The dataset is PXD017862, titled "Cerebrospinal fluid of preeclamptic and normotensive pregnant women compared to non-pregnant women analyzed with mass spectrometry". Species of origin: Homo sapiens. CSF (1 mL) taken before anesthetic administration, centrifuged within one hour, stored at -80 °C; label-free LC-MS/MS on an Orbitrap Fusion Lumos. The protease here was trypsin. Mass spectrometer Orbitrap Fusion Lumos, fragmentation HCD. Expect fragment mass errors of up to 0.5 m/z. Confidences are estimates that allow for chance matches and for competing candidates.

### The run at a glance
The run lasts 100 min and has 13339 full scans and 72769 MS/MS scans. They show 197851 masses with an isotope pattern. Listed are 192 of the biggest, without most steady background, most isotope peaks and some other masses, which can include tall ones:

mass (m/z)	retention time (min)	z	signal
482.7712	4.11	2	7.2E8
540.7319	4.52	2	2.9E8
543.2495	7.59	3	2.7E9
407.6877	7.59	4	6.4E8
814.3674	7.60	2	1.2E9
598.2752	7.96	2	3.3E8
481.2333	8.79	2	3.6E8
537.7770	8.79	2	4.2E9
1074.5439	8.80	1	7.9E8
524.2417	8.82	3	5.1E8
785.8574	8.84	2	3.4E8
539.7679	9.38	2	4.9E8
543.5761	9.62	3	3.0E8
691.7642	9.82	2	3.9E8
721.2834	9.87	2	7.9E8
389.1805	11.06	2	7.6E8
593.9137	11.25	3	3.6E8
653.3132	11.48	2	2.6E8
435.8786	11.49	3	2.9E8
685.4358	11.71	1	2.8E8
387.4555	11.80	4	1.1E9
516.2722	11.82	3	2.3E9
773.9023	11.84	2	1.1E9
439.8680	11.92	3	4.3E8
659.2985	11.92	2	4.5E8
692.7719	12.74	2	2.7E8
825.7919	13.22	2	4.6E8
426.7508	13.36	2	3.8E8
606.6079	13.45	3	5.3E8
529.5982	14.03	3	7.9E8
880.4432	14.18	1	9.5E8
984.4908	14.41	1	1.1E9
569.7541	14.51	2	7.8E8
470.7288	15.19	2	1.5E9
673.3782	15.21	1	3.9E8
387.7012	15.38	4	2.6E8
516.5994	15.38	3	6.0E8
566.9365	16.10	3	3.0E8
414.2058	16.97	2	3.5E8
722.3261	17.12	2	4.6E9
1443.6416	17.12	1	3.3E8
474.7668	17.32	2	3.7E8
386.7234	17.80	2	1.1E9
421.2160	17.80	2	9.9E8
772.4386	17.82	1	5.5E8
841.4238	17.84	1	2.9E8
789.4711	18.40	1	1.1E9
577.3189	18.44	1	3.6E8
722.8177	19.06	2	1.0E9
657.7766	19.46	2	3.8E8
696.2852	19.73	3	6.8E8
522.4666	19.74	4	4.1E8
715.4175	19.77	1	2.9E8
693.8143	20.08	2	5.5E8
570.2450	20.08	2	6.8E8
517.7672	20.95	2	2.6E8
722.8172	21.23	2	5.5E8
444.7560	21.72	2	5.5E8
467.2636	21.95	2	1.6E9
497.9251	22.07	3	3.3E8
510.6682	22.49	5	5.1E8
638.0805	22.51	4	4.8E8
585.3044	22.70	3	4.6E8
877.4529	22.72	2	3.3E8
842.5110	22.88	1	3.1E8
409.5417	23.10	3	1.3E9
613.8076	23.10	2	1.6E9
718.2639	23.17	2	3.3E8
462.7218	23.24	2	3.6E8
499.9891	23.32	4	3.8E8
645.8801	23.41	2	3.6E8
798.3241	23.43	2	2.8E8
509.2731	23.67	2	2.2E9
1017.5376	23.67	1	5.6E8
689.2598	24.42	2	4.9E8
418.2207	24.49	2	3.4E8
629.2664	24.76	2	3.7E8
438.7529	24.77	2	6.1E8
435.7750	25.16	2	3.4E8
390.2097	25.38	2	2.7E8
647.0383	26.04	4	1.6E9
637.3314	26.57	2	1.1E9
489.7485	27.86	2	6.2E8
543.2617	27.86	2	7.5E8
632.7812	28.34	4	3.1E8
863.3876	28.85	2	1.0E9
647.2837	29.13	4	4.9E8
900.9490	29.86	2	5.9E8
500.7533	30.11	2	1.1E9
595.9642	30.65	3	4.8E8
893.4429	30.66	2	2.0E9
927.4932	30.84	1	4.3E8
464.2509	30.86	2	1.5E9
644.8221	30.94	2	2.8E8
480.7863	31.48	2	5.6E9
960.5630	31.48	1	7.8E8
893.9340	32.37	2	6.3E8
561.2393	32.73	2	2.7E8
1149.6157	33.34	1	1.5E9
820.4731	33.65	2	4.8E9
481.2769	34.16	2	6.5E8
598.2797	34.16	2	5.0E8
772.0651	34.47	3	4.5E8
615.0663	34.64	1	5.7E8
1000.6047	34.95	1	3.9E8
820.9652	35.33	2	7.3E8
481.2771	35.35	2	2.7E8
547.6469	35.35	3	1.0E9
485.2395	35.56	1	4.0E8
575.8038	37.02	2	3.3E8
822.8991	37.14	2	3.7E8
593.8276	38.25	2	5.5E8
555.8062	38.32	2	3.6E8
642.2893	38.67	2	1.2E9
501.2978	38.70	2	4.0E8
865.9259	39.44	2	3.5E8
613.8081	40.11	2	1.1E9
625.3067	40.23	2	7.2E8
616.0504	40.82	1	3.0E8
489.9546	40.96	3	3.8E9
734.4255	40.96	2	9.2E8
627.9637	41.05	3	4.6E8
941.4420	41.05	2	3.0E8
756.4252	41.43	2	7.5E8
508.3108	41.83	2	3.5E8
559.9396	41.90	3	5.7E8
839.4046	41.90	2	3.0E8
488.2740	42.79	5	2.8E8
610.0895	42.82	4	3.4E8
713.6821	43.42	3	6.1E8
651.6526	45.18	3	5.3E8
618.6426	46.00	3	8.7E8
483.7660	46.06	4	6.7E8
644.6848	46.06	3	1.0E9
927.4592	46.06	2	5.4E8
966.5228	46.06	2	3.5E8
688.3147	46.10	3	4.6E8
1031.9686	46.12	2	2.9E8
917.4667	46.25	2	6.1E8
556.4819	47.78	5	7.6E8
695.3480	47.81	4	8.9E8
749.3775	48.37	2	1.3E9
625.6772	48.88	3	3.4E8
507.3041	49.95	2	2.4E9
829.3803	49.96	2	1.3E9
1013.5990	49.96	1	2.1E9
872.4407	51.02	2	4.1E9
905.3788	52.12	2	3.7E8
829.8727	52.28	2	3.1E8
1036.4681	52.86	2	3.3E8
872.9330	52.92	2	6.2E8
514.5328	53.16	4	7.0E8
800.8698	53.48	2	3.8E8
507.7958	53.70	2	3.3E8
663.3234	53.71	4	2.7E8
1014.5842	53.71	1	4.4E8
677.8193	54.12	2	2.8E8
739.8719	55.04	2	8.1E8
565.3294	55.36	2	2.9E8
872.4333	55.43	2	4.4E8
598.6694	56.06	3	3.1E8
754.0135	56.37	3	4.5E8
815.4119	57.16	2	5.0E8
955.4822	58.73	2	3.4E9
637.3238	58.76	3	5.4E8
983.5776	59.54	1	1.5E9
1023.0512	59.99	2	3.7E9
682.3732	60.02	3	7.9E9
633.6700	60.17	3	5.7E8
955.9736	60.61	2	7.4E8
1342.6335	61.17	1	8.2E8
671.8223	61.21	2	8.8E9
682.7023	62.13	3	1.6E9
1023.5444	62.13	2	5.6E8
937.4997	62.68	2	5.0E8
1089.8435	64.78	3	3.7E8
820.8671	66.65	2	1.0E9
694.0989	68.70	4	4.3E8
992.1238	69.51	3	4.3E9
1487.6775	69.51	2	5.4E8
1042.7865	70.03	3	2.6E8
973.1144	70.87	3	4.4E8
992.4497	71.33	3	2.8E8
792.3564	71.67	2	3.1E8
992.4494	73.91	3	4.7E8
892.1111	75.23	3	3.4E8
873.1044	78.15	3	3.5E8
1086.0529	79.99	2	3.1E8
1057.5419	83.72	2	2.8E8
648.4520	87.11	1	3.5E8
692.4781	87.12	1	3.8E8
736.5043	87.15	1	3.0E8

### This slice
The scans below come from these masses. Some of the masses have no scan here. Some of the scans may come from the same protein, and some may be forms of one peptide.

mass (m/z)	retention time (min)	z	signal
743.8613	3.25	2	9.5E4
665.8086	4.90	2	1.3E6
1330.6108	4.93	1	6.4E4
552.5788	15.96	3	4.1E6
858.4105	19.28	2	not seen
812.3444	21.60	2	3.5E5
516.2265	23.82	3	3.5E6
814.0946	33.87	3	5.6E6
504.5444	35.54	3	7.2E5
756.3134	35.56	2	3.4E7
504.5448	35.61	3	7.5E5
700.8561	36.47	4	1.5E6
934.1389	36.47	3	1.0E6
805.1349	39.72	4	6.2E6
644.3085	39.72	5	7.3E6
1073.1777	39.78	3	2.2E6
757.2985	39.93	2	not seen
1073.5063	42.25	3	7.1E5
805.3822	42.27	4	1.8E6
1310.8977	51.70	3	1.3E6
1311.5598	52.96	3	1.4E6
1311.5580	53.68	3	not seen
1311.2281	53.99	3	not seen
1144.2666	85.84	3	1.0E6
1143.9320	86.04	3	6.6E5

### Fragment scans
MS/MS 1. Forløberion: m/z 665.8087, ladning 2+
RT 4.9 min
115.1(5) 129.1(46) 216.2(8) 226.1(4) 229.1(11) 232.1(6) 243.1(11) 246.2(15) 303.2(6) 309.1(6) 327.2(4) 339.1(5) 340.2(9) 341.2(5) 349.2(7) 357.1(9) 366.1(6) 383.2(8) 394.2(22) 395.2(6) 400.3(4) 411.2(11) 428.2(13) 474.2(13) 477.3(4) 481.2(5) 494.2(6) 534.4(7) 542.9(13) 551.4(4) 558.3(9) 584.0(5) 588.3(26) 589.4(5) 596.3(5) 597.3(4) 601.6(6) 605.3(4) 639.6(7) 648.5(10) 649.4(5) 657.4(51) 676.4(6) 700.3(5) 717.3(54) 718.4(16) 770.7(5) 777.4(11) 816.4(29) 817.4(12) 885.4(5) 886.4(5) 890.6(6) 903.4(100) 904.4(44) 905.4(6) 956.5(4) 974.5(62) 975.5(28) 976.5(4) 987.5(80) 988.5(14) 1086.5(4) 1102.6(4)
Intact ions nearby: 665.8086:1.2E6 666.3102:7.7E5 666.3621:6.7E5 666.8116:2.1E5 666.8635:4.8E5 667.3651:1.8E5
Ranked matches:
- GGNQASVENGNAGR (confidence 99%)
From: Extracellular superoxide dismutase [Cu-Zn] (SOD3, P08294)
Peak annotations: 115.1 b2; 229.1 b3; 232.1 y2; 303.2 y3; 339.1 b4-18; 340.2 b4-17; 357.1 b4; 411.2 b5-17; 428.2 b5; 474.2 y5; 542.9 y11-18^2; 588.3 y6; 589.4 y6+i; 596.3 b7-18; 700.3 y7-17; 717.3 y7; 718.4 y7+i; 816.4 y8; 817.4 y8+i; 885.4 y9-18; 903.4 y9; 904.4 y9+i; 956.5 y10-18; 974.5 y10; 975.5 y10+i; 1102.6 y11

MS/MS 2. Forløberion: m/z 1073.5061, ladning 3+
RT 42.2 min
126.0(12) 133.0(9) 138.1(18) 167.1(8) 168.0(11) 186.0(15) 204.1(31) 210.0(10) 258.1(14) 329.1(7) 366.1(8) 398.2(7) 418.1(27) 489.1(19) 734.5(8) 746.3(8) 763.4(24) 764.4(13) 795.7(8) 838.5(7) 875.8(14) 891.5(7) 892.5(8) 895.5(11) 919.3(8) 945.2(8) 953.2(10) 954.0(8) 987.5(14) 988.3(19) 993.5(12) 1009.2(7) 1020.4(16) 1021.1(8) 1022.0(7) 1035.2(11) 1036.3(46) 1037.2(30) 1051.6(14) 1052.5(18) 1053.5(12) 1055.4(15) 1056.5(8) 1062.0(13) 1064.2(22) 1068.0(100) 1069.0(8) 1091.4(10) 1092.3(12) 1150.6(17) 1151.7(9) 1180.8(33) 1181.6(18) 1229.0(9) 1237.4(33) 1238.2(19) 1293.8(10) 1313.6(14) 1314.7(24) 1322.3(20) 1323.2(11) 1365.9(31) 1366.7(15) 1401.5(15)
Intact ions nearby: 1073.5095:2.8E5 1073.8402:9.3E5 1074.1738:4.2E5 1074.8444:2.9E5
Ranked matches:
- C(+57.02)PC(+57.02)ASGLLC(+57.02)Q(+0.98)PHSHSLVYVC(+57.02)KPTFVGSR (confidence 80%)
From: Dickkopf-related protein 3 (DKK3, Q9UBP4), if the peptide is right
Peak annotations: 133.0 a1; 258.1 b2; 418.1 b3; 489.1 b4; 746.3 b7; 763.4 y7; 764.4 y7+i; 838.5 b15-18^2; 875.8 y15^2 or y23-18^3; 891.5 y8; 919.3 y16^2; 987.5 y17^2; 1020.4 y27^3; 1035.2 b18^2; 1036.3 y18^2; 1051.6 y9; 1150.6 y10; 1151.7 y10+i; 1180.8 y20^2; 1237.4 y21^2; 1293.8 y22^2; 1313.6 y11; 1322.3 y23^2; 1365.9 y24^2; 1401.5 y25^2 or b24^2

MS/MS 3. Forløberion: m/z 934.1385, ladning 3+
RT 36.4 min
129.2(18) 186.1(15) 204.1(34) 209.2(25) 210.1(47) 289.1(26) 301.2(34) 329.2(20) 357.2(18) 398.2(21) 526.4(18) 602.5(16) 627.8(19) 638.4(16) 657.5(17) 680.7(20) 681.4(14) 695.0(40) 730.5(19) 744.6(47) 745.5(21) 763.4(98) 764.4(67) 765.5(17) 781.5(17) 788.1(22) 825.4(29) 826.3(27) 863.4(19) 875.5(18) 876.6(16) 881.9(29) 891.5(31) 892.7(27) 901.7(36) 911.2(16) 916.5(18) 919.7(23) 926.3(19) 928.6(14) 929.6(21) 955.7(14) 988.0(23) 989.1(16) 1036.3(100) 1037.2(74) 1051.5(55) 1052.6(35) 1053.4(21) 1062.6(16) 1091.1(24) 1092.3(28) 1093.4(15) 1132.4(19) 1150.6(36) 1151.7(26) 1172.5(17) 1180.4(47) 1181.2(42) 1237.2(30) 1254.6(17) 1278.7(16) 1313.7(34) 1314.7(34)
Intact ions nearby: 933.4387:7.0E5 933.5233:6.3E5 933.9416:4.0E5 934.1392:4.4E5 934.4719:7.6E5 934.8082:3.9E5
Ranked matches:
- ASGLLC(+57.02)QPHSHSLVYVC(+57.02)KPTFVGSR (confidence 99%)
From: Dickkopf-related protein 3 (DKK3, Q9UBP4)
Peak annotations: 301.2 a4 or y3-18; 329.2 b4; 526.4 b10^2 or y9^2; 638.4 b12^2; 657.5 y11^2; 695.0 b13^2; 744.6 b14^2; 763.4 y7; 875.5 b16^2 or y15^2; 891.5 y8; 955.7 b17^2; 988.0 y17^2; 1036.3 y18^2; 1051.5 y9 or b10; 1091.1 y19-18^2; 1150.6 y10; 1151.7 y10+i; 1180.4 y20^2; 1313.7 y11 or b24^2

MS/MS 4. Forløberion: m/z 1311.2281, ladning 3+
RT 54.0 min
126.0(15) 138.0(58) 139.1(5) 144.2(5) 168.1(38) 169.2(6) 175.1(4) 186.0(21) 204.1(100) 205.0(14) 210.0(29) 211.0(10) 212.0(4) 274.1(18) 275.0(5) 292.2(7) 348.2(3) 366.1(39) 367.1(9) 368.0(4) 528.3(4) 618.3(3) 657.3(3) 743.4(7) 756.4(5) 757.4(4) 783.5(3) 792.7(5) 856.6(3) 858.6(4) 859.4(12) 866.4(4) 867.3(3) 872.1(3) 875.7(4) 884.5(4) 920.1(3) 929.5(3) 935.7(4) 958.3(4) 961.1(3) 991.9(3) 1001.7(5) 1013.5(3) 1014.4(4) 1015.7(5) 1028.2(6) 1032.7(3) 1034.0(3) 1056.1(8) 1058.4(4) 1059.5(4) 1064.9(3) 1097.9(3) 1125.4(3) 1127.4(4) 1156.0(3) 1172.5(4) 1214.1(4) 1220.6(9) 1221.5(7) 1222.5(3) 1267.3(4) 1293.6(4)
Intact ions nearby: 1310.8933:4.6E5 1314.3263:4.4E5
Ranked matches:
- SMQPGSDQNHFC(+57.02)QPTDVAVDPGTGAIYVSDGYC(+57.02)N(+0.98)SR (confidence 15%)
- SMQ(+0.98)PGSDQNHFC(+57.02)QPTDVAVDPGTGAIYVSDGYC(+57.02)NSR (confidence 15%)
- SMQPGSDQNHFC(+57.02)QPTDVAVDPGTGAIYVSDGYC(+57.02)NSR(+0.98) (confidence 10%)
From: Peptidyl-glycine alpha-amidating monooxygenase (PAM, P19021), if the peptide is right
Peak annotations for the leading candidate: 175.1 y1; 859.4 y16^2; 1058.4 y9

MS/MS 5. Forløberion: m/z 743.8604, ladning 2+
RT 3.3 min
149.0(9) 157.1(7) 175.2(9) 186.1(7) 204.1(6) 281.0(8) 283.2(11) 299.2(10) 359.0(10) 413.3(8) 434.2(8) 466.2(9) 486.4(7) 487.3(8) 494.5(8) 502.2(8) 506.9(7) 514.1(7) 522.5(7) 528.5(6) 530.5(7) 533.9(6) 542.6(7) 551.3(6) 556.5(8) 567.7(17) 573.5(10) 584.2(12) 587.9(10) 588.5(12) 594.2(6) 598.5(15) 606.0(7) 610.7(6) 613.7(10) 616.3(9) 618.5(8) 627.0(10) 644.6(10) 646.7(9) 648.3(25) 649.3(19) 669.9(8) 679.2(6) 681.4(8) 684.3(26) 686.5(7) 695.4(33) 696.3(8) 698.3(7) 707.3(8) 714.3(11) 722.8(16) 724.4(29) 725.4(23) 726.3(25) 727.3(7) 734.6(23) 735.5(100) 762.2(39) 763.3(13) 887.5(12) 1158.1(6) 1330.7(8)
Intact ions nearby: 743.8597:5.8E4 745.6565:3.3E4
Ranked matches:
- RGGNQASVENGNAGR (confidence 99%)
From: Extracellular superoxide dismutase [Cu-Zn] (SOD3, P08294)
Peak annotations: 157.1 y1-18; 175.2 y1; 186.1 a2; 359.0 y7^2; 584.2 b6; 734.6 p-18^2; 1330.7 y14

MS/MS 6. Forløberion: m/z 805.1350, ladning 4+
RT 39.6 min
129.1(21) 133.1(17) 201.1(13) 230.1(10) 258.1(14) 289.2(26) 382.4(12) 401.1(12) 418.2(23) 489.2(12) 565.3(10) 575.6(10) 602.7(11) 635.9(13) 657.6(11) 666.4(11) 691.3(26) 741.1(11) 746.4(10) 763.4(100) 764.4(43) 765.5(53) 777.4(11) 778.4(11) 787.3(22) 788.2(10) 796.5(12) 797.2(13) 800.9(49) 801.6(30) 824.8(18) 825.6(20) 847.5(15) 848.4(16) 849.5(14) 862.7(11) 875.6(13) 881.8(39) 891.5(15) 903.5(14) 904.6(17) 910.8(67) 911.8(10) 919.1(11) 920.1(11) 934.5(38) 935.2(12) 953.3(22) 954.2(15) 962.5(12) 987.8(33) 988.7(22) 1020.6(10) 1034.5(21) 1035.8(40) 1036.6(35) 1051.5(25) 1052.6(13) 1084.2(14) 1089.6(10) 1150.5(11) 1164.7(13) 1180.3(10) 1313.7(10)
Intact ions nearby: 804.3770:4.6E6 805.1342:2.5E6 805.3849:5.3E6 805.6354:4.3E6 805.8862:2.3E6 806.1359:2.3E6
Relative to scan 3, the neutral mass is about 417.12 Da heavier. The peaks in common include that scan's y7, y8, y10, y11^2 and y20^2. Moved by the same mass, divided by the ion's charge: that scan's b13^2 to 903.5 (b16^2 here), b14^2 to 953.3 (b17^2 here).
Ranked matches:
- C(+57.02)PC(+57.02)ASGLLC(+57.02)QPHSHSLVYVC(+57.02)KPTFVGSR (confidence 99%)
From: Dickkopf-related protein 3 (DKK3, Q9UBP4)
Peak annotations: 133.1 a1; 230.1 a2; 258.1 b2; 382.4 y7^2; 401.1 y4-17 or b3-17; 418.2 y4 or b3; 489.2 b4; 565.3 y5; 602.7 b16^3; 635.9 b17^3; 657.6 y11^2; 666.4 y6; 691.3 b12^2 or y18^3; 746.4 b7 or y7-17; 763.4 y7; 764.4 y7+i; 787.3 y20^3; 800.9 p-18^4; 862.7 y22^3; 875.6 y15^2; 881.8 y23^3; 891.5 y8; 903.5 b16^2; 910.8 y24^3; 919.1 y16^2; 934.5 y25^3 or b24^3; 953.3 b17^2; 987.8 y17^2 or y26^3; 1034.5 b18^2 or y9-17; 1035.8 y18^2; 1051.5 y9; 1052.6 y9+i; 1084.2 b19^2; 1150.5 y10; 1180.3 y20^2; 1313.7 y11

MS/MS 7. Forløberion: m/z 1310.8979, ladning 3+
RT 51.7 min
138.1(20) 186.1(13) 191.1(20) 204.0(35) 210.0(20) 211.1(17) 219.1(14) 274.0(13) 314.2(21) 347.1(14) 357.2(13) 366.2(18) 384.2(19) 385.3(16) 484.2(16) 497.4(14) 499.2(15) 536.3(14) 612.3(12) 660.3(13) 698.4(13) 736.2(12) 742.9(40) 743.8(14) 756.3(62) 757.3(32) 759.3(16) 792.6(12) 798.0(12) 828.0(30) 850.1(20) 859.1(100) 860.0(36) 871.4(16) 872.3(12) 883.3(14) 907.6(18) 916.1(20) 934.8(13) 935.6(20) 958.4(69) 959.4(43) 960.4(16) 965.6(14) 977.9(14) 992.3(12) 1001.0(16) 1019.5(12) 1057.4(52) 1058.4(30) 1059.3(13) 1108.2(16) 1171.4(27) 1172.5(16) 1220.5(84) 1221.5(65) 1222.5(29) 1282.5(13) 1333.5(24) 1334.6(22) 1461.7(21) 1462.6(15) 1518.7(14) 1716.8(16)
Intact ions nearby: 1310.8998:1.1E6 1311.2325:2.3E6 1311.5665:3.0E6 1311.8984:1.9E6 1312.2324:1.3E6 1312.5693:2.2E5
Ranked matches:
- SMQPGSDQNHFC(+57.02)QPTDVAVDPGTGAIYVSDGYC(+57.02)NSR (confidence 90%)
From: Peptidyl-glycine alpha-amidating monooxygenase (PAM, P19021)
Peak annotations: 191.1 a2; 219.1 b2; 347.1 b3; 484.2 b5-17; 536.3 y4; 756.3 y6; 757.3 y6+i; 759.3 b13^2; 859.1 y16^2; 871.4 y7; 916.1 b16^2; 958.4 y8; 959.4 y8+i; 965.6 b17^2; 1001.0 b18^2; 1057.4 y9; 1058.4 y9+i; 1108.2 b20^2; 1220.5 y10; 1221.5 y10+i; 1333.5 y11; 1334.6 y11+i; 1461.7 y13; 1462.6 y13+i; 1716.8 y16

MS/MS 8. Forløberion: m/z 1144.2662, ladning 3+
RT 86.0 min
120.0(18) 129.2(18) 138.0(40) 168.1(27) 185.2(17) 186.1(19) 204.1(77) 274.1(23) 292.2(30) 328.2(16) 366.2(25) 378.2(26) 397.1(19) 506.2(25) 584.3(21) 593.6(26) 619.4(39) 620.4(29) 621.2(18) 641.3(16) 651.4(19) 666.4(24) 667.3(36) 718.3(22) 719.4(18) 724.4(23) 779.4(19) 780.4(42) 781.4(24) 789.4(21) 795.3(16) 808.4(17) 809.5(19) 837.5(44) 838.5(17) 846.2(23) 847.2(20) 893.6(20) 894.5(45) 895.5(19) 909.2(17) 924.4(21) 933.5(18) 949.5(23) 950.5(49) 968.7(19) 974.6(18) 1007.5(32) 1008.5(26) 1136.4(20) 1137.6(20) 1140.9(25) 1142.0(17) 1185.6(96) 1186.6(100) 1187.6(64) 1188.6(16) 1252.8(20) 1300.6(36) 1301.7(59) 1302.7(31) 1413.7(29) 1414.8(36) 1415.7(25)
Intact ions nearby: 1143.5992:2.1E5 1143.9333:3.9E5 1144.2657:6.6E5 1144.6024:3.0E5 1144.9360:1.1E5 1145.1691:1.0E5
Ranked matches:
- FVYQQ(+0.98)IGLGPIEEDTILVIDPNNAAVLQSSGK at M+1 (confidence 60%)
- FVYQQIGLGPIEEDTILVIDPN(+0.98)NAAVLQSSGK at M+1 (confidence 20%)
From: Peptidyl-glycine alpha-amidating monooxygenase (PAM, P19021), if the peptide is right
Peak annotations for the leading candidate: 120.0 immonium F; 186.1 y2-18; 204.1 y2; 274.1 y3-17; 378.2 y4; 506.2 y5; 593.6 y12^2; 619.4 y6; 667.3 b5; 718.3 y7; 780.4 b6; 781.4 b6+i; 789.4 y8; 837.5 b7; 838.5 b7+i; 933.5 b8-17; 950.5 b8; 974.6 y10; 1007.5 b9; 1008.5 b9+i; 1185.6 y12; 1300.6 y13; 1413.7 y14

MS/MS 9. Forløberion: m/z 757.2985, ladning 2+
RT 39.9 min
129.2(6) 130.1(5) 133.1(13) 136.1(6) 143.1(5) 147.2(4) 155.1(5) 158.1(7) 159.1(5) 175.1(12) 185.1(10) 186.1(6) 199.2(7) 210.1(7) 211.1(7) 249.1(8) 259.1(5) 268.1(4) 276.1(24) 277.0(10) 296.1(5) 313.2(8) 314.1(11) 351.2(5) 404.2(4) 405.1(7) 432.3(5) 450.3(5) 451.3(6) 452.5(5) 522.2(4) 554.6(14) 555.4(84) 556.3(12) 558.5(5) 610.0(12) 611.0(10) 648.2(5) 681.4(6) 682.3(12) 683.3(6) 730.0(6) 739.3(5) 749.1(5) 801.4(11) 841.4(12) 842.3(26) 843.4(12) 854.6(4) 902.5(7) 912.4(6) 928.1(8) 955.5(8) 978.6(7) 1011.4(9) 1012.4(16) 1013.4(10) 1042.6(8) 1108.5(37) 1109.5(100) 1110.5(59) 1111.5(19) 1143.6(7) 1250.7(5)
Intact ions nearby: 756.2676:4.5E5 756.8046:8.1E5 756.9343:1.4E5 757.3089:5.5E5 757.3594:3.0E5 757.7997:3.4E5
Ranked matches:
- DC(+57.02)Q(+0.98)PGLC(+57.02)C(+57.02)AFQ(+0.98)R (confidence 90%)
- DC(+57.02)QPGLC(+57.02)C(+57.02)AFQ(+0.98)R at M+1 (confidence 10%)
From: Dickkopf-related protein 3 (DKK3, Q9UBP4)
Peak annotations for the leading candidate: 158.1 y1-17; 175.1 y1; 276.1 b2; 405.1 b3; 451.3 y3; 522.2 y4; 555.4 y9^2; 682.3 y5; 683.3 y5+i; 842.3 y6; 843.4 y6+i; 955.5 y7; 1012.4 y8; 1013.4 y8+i; 1109.5 y9; 1110.5 y9+i

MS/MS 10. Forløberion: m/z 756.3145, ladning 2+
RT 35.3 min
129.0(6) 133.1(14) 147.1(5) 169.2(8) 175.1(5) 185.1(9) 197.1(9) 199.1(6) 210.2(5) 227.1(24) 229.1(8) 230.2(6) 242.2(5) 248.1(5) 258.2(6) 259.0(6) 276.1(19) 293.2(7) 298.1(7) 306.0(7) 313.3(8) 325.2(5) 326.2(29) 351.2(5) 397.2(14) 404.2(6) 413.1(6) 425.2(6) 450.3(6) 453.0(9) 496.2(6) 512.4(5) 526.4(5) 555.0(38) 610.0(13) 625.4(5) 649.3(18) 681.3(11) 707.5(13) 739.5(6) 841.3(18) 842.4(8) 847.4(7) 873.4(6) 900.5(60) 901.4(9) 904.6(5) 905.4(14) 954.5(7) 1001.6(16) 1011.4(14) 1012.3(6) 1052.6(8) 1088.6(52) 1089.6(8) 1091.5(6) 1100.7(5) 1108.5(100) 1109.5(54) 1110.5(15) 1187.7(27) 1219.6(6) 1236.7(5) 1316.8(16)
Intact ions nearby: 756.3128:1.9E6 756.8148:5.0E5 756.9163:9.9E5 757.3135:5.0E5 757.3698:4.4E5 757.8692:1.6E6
Compared with scan 9, this peptide measures about 1.97 Da lighter. Shared peaks include that scan's b2, y1 and y9^2.
Ranked matches:
- DC(+57.02)QPGLC(+57.02)C(+57.02)AFQR (confidence 99%)
From: Dickkopf-related protein 3 (DKK3, Q9UBP4)
Peak annotations: 175.1 y1; 248.1 a2; 258.2 b2-18; 276.1 b2; 404.2 b3; 450.3 y3; 555.0 y9^2; 681.3 y5; 841.3 y6; 842.4 y6+i; 954.5 y7; 1011.4 y8; 1012.3 y8+i; 1091.5 y9-17; 1108.5 y9; 1109.5 y9+i; 1219.6 y10-17; 1236.7 y10

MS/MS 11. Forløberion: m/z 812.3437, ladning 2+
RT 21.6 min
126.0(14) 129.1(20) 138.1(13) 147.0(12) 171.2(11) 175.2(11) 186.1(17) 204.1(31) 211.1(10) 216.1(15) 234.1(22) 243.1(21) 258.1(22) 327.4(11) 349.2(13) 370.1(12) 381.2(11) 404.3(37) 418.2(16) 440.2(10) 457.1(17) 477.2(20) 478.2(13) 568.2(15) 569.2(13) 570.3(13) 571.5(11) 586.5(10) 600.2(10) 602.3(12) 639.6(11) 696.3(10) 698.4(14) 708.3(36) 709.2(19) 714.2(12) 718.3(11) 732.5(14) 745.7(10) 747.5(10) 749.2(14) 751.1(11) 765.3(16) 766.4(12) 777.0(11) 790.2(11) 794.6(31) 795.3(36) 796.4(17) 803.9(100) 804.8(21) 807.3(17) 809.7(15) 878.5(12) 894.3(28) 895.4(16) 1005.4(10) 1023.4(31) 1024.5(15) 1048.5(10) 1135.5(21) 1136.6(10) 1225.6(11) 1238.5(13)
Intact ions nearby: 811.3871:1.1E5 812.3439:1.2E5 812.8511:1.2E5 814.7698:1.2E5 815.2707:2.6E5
Ranked matches:
- C(+57.02)PC(+57.02)ASGLLC(+57.02)QPHSH (confidence 99%)
From: Dickkopf-related protein 3 (DKK3, Q9UBP4)
Peak annotations: 138.1 y1-18; 243.1 y2; 258.1 b2; 418.2 b3; 477.2 y4; 568.2 y10^2; 718.3 a7; 732.5 y13^2; 765.3 y6; 878.5 y7; 1048.5 y9; 1135.5 y10; 1136.6 y10+i

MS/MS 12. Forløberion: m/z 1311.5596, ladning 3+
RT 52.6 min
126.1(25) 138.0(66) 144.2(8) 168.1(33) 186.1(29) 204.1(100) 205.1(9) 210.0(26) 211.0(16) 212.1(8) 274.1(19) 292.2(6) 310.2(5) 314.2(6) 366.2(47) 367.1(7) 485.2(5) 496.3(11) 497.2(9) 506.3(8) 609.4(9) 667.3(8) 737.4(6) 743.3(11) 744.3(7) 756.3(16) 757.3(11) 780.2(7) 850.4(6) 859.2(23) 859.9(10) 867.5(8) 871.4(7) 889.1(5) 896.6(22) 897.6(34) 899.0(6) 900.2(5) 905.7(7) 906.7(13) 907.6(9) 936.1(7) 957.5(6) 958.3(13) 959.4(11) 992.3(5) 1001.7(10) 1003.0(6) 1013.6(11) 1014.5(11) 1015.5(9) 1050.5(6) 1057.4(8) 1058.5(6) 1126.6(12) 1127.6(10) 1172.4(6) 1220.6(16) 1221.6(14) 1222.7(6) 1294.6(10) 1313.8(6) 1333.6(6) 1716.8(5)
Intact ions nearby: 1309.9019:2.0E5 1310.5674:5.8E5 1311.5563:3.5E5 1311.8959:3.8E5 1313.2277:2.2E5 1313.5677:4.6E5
Ranked matches:
- SMQPGSDQNHFC(+57.02)Q(+0.98)PTDVAVDPGTGAIYVSDGYC(+57.02)NSR at M+1 (confidence 50%)
- SMQPGSDQ(+0.98)NHFC(+57.02)QPTDVAVDPGTGAIYVSDGYC(+57.02)NSR at M+1 (confidence 40%)
From: Peptidyl-glycine alpha-amidating monooxygenase (PAM, P19021)
Peak annotations for the leading candidate: 667.3 y11^2; 756.3 y6; 859.2 b15^2 or y16^2; 871.4 y7; 958.3 y8; 1001.7 y19^2 or b18^2; 1057.4 y9; 1058.5 y9+i; 1220.6 y10; 1221.6 y10+i; 1333.6 y11

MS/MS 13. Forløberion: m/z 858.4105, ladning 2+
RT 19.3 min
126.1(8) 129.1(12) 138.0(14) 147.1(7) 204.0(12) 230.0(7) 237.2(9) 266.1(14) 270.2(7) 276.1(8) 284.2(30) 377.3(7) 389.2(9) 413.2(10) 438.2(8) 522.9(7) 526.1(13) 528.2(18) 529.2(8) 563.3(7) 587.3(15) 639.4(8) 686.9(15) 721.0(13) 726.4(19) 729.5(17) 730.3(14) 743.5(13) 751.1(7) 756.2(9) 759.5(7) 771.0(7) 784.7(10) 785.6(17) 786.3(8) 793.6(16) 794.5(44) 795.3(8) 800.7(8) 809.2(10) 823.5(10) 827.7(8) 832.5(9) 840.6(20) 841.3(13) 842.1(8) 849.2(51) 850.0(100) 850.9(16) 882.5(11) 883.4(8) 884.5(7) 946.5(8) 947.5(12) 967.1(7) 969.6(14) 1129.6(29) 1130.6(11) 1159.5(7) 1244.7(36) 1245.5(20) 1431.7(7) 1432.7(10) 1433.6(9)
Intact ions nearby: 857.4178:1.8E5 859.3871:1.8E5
Ranked matches:
- DNNKDC(+57.02)SGVSLHLTR (confidence 99%)
From: Peptidyl-glycine alpha-amidating monooxygenase (PAM, P19021)
Peak annotations: 230.0 b2; 276.1 y2; 389.2 y3; 413.2 y7^2; 587.3 b5; 639.4 y5; 686.9 y12^2; 721.0 b13^2; 726.4 y6; 849.2 p-18^2; 882.5 y8; 883.4 y8+i; 969.6 y9; 1129.6 y10; 1130.6 y10+i; 1244.7 y11; 1245.5 y11+i

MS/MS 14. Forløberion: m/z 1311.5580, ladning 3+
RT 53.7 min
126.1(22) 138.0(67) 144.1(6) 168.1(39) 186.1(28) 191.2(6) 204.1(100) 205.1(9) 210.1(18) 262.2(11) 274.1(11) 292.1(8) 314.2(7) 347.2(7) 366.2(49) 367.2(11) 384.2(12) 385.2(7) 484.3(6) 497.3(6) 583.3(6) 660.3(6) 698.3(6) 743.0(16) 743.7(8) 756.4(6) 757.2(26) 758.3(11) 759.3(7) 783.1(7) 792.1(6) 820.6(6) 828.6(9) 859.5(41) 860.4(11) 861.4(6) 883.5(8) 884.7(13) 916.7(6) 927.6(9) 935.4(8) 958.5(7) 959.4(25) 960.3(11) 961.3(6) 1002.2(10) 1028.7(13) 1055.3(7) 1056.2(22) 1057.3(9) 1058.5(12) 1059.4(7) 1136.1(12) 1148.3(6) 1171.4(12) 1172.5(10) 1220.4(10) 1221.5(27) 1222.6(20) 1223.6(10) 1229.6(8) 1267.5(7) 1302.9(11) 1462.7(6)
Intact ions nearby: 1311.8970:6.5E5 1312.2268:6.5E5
Ranked matches:
- SMQPGSDQNHFC(+57.02)QPTDVAVDPGTGAIYVSDGYC(+57.02)N(+0.98)SR at M+1 (confidence 90%)
From: Peptidyl-glycine alpha-amidating monooxygenase (PAM, P19021)
Peak annotations: 191.2 a2; 262.2 y2; 347.2 b3; 484.3 b5-17; 757.2 y6; 758.3 y6+i; 859.5 y16^2; 959.4 y8; 960.3 y8+i; 1002.2 y19^2; 1058.5 y9; 1059.4 y9+i; 1221.5 y10; 1222.6 y10+i; 1229.6 b11; 1462.7 y13

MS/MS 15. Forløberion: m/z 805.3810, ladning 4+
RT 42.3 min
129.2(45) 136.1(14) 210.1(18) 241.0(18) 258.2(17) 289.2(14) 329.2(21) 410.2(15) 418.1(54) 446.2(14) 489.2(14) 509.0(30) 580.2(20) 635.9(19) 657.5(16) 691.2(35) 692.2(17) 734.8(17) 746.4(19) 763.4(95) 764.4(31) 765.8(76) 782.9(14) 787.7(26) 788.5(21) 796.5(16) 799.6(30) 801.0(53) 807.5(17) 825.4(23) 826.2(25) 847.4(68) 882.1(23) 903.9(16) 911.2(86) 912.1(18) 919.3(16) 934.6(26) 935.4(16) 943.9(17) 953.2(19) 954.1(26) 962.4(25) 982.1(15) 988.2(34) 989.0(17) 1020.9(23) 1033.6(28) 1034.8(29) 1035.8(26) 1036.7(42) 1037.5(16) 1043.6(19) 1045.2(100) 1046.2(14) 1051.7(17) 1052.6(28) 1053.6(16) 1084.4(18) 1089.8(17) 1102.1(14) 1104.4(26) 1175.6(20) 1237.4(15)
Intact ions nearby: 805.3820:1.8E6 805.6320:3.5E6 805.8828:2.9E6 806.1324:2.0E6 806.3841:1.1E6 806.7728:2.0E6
Ranked matches:
- C(+57.02)PC(+57.02)ASGLLC(+57.02)Q(+0.98)PHSHSLVYVC(+57.02)KPTFVGSR (confidence 30%)
From: Dickkopf-related protein 3 (DKK3, Q9UBP4), if the peptide is right
Peak annotations: 136.1 immonium Y; 258.2 b2; 418.1 b3 or y4; 446.2 y8^2; 489.2 b4; 657.5 y11^2; 691.2 y18^3; 746.4 b7 or y7-17; 763.4 y7; 764.4 y7+i; 801.0 p-18^4; 825.4 y21^3; 847.4 b15^2; 903.9 b16^2; 911.2 y24^3; 919.3 y16^2; 934.6 b24^3 or y25^3; 1033.6 y9-18; 1051.7 y9; 1084.4 b19^2; 1237.4 y21^2

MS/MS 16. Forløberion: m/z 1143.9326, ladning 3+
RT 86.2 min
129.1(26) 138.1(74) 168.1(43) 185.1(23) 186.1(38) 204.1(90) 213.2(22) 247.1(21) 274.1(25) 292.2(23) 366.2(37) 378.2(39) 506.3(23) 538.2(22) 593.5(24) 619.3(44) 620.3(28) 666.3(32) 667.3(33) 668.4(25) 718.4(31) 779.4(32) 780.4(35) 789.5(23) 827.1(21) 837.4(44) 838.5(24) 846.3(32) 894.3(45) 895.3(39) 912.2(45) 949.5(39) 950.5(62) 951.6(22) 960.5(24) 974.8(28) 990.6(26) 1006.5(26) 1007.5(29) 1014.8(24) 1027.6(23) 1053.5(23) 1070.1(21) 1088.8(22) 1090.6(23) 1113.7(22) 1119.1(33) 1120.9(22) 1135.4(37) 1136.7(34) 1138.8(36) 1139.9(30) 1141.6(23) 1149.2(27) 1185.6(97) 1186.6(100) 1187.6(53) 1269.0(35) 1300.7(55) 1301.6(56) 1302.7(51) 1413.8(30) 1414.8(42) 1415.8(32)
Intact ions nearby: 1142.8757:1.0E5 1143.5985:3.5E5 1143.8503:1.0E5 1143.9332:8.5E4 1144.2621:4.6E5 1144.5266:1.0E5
Ranked matches:
- FVYQQ(+0.98)IGLGPIEEDTILVIDPNNAAVLQSSGK (confidence 70%)
- FVYQ(+0.98)QIGLGPIEEDTILVIDPNNAAVLQSSGK (confidence 15%)
From: Peptidyl-glycine alpha-amidating monooxygenase (PAM, P19021)
Peak annotations for the leading candidate: 129.1 y1-18; 186.1 y2-18; 204.1 y2; 247.1 b2; 274.1 y3-17; 378.2 y4; 506.3 y5; 538.2 b4; 593.5 y12^2; 619.3 y6; 667.3 b5; 718.4 y7; 780.4 b6; 789.5 y8; 837.4 b7; 838.5 b7+i; 950.5 b8; 951.6 b8+i; 1007.5 b9; 1185.6 y12; 1300.7 y13; 1301.6 y13+i; 1413.8 y14

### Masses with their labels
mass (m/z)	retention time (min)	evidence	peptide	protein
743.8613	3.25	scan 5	RGGNQASVENGNAGR	SOD3
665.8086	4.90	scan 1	GGNQASVENGNAGR	SOD3
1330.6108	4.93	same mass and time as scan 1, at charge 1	GGNQASVENGNAGR	SOD3
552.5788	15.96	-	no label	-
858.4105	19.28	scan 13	DNNKDC(+57.02)SGVSLHLTR	PAM
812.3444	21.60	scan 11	C(+57.02)PC(+57.02)ASGLLC(+57.02)QPHSH	DKK3
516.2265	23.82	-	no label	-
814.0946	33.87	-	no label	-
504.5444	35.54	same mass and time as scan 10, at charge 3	DC(+57.02)QPGLC(+57.02)C(+57.02)AFQR	DKK3
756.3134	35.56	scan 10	DC(+57.02)QPGLC(+57.02)C(+57.02)AFQR	DKK3
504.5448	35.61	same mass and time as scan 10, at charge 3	DC(+57.02)QPGLC(+57.02)C(+57.02)AFQR	DKK3
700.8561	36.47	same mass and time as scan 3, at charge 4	ASGLLC(+57.02)QPHSHSLVYVC(+57.02)KPTFVGSR	DKK3
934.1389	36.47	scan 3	ASGLLC(+57.02)QPHSHSLVYVC(+57.02)KPTFVGSR	DKK3
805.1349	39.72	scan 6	C(+57.02)PC(+57.02)ASGLLC(+57.02)QPHSHSLVYVC(+57.02)KPTFVGSR	DKK3
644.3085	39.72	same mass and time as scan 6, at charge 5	C(+57.02)PC(+57.02)ASGLLC(+57.02)QPHSHSLVYVC(+57.02)KPTFVGSR	DKK3
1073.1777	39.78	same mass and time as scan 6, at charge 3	C(+57.02)PC(+57.02)ASGLLC(+57.02)QPHSHSLVYVC(+57.02)KPTFVGSR	DKK3
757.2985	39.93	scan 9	DC(+57.02)Q(+0.98)PGLC(+57.02)C(+57.02)AFQ(+0.98)R	DKK3
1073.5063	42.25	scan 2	C(+57.02)PC(+57.02)ASGLLC(+57.02)Q(+0.98)PHSHSLVYVC(+57.02)KPTFVGSR (uncertain)	DKK3, if the peptide is right
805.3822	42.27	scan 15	C(+57.02)PC(+57.02)ASGLLC(+57.02)Q(+0.98)PHSHSLVYVC(+57.02)KPTFVGSR (only a guess)	DKK3, if the peptide is right
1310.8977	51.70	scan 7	SMQPGSDQNHFC(+57.02)QPTDVAVDPGTGAIYVSDGYC(+57.02)NSR	PAM
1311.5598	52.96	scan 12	SMQPGSDQNHFC(+57.02)Q(+0.98)PTDVAVDPGTGAIYVSDGYC(+57.02)NSR at M+1 (uncertain)	PAM
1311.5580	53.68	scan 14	SMQPGSDQNHFC(+57.02)QPTDVAVDPGTGAIYVSDGYC(+57.02)N(+0.98)SR at M+1	PAM
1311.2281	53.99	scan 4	SMQPGSDQNHFC(+57.02)QPTDVAVDPGTGAIYVSDGYC(+57.02)N(+0.98)SR (only a guess)	PAM, if the peptide is right
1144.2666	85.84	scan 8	FVYQQ(+0.98)IGLGPIEEDTILVIDPNNAAVLQSSGK at M+1 (uncertain)	PAM, if the peptide is right
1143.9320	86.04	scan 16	FVYQQ(+0.98)IGLGPIEEDTILVIDPNNAAVLQSSGK (site uncertain)	PAM

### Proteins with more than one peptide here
- Scans 1 and 5: 2 peptides of Extracellular superoxide dismutase [Cu-Zn] (SOD3, P08294). These scans cover residues 189-203 of its 240 residues.
- Scans 3, 6, 9, 10 and 11: 4 peptides of Dickkopf-related protein 3 (DKK3, Q9UBP4). These scans cover residues 213-224 and 265-292 of its 350 residues. Scans 2 and 15 may belong here too.
- Scans 7, 12, 13, 14 and 16: 3 peptides of Peptidyl-glycine alpha-amidating monooxygenase (PAM, P19021). These scans cover residues 176-190, 544-575 and 620-655 of its 973 residues. Scans 4 and 8 may belong here too.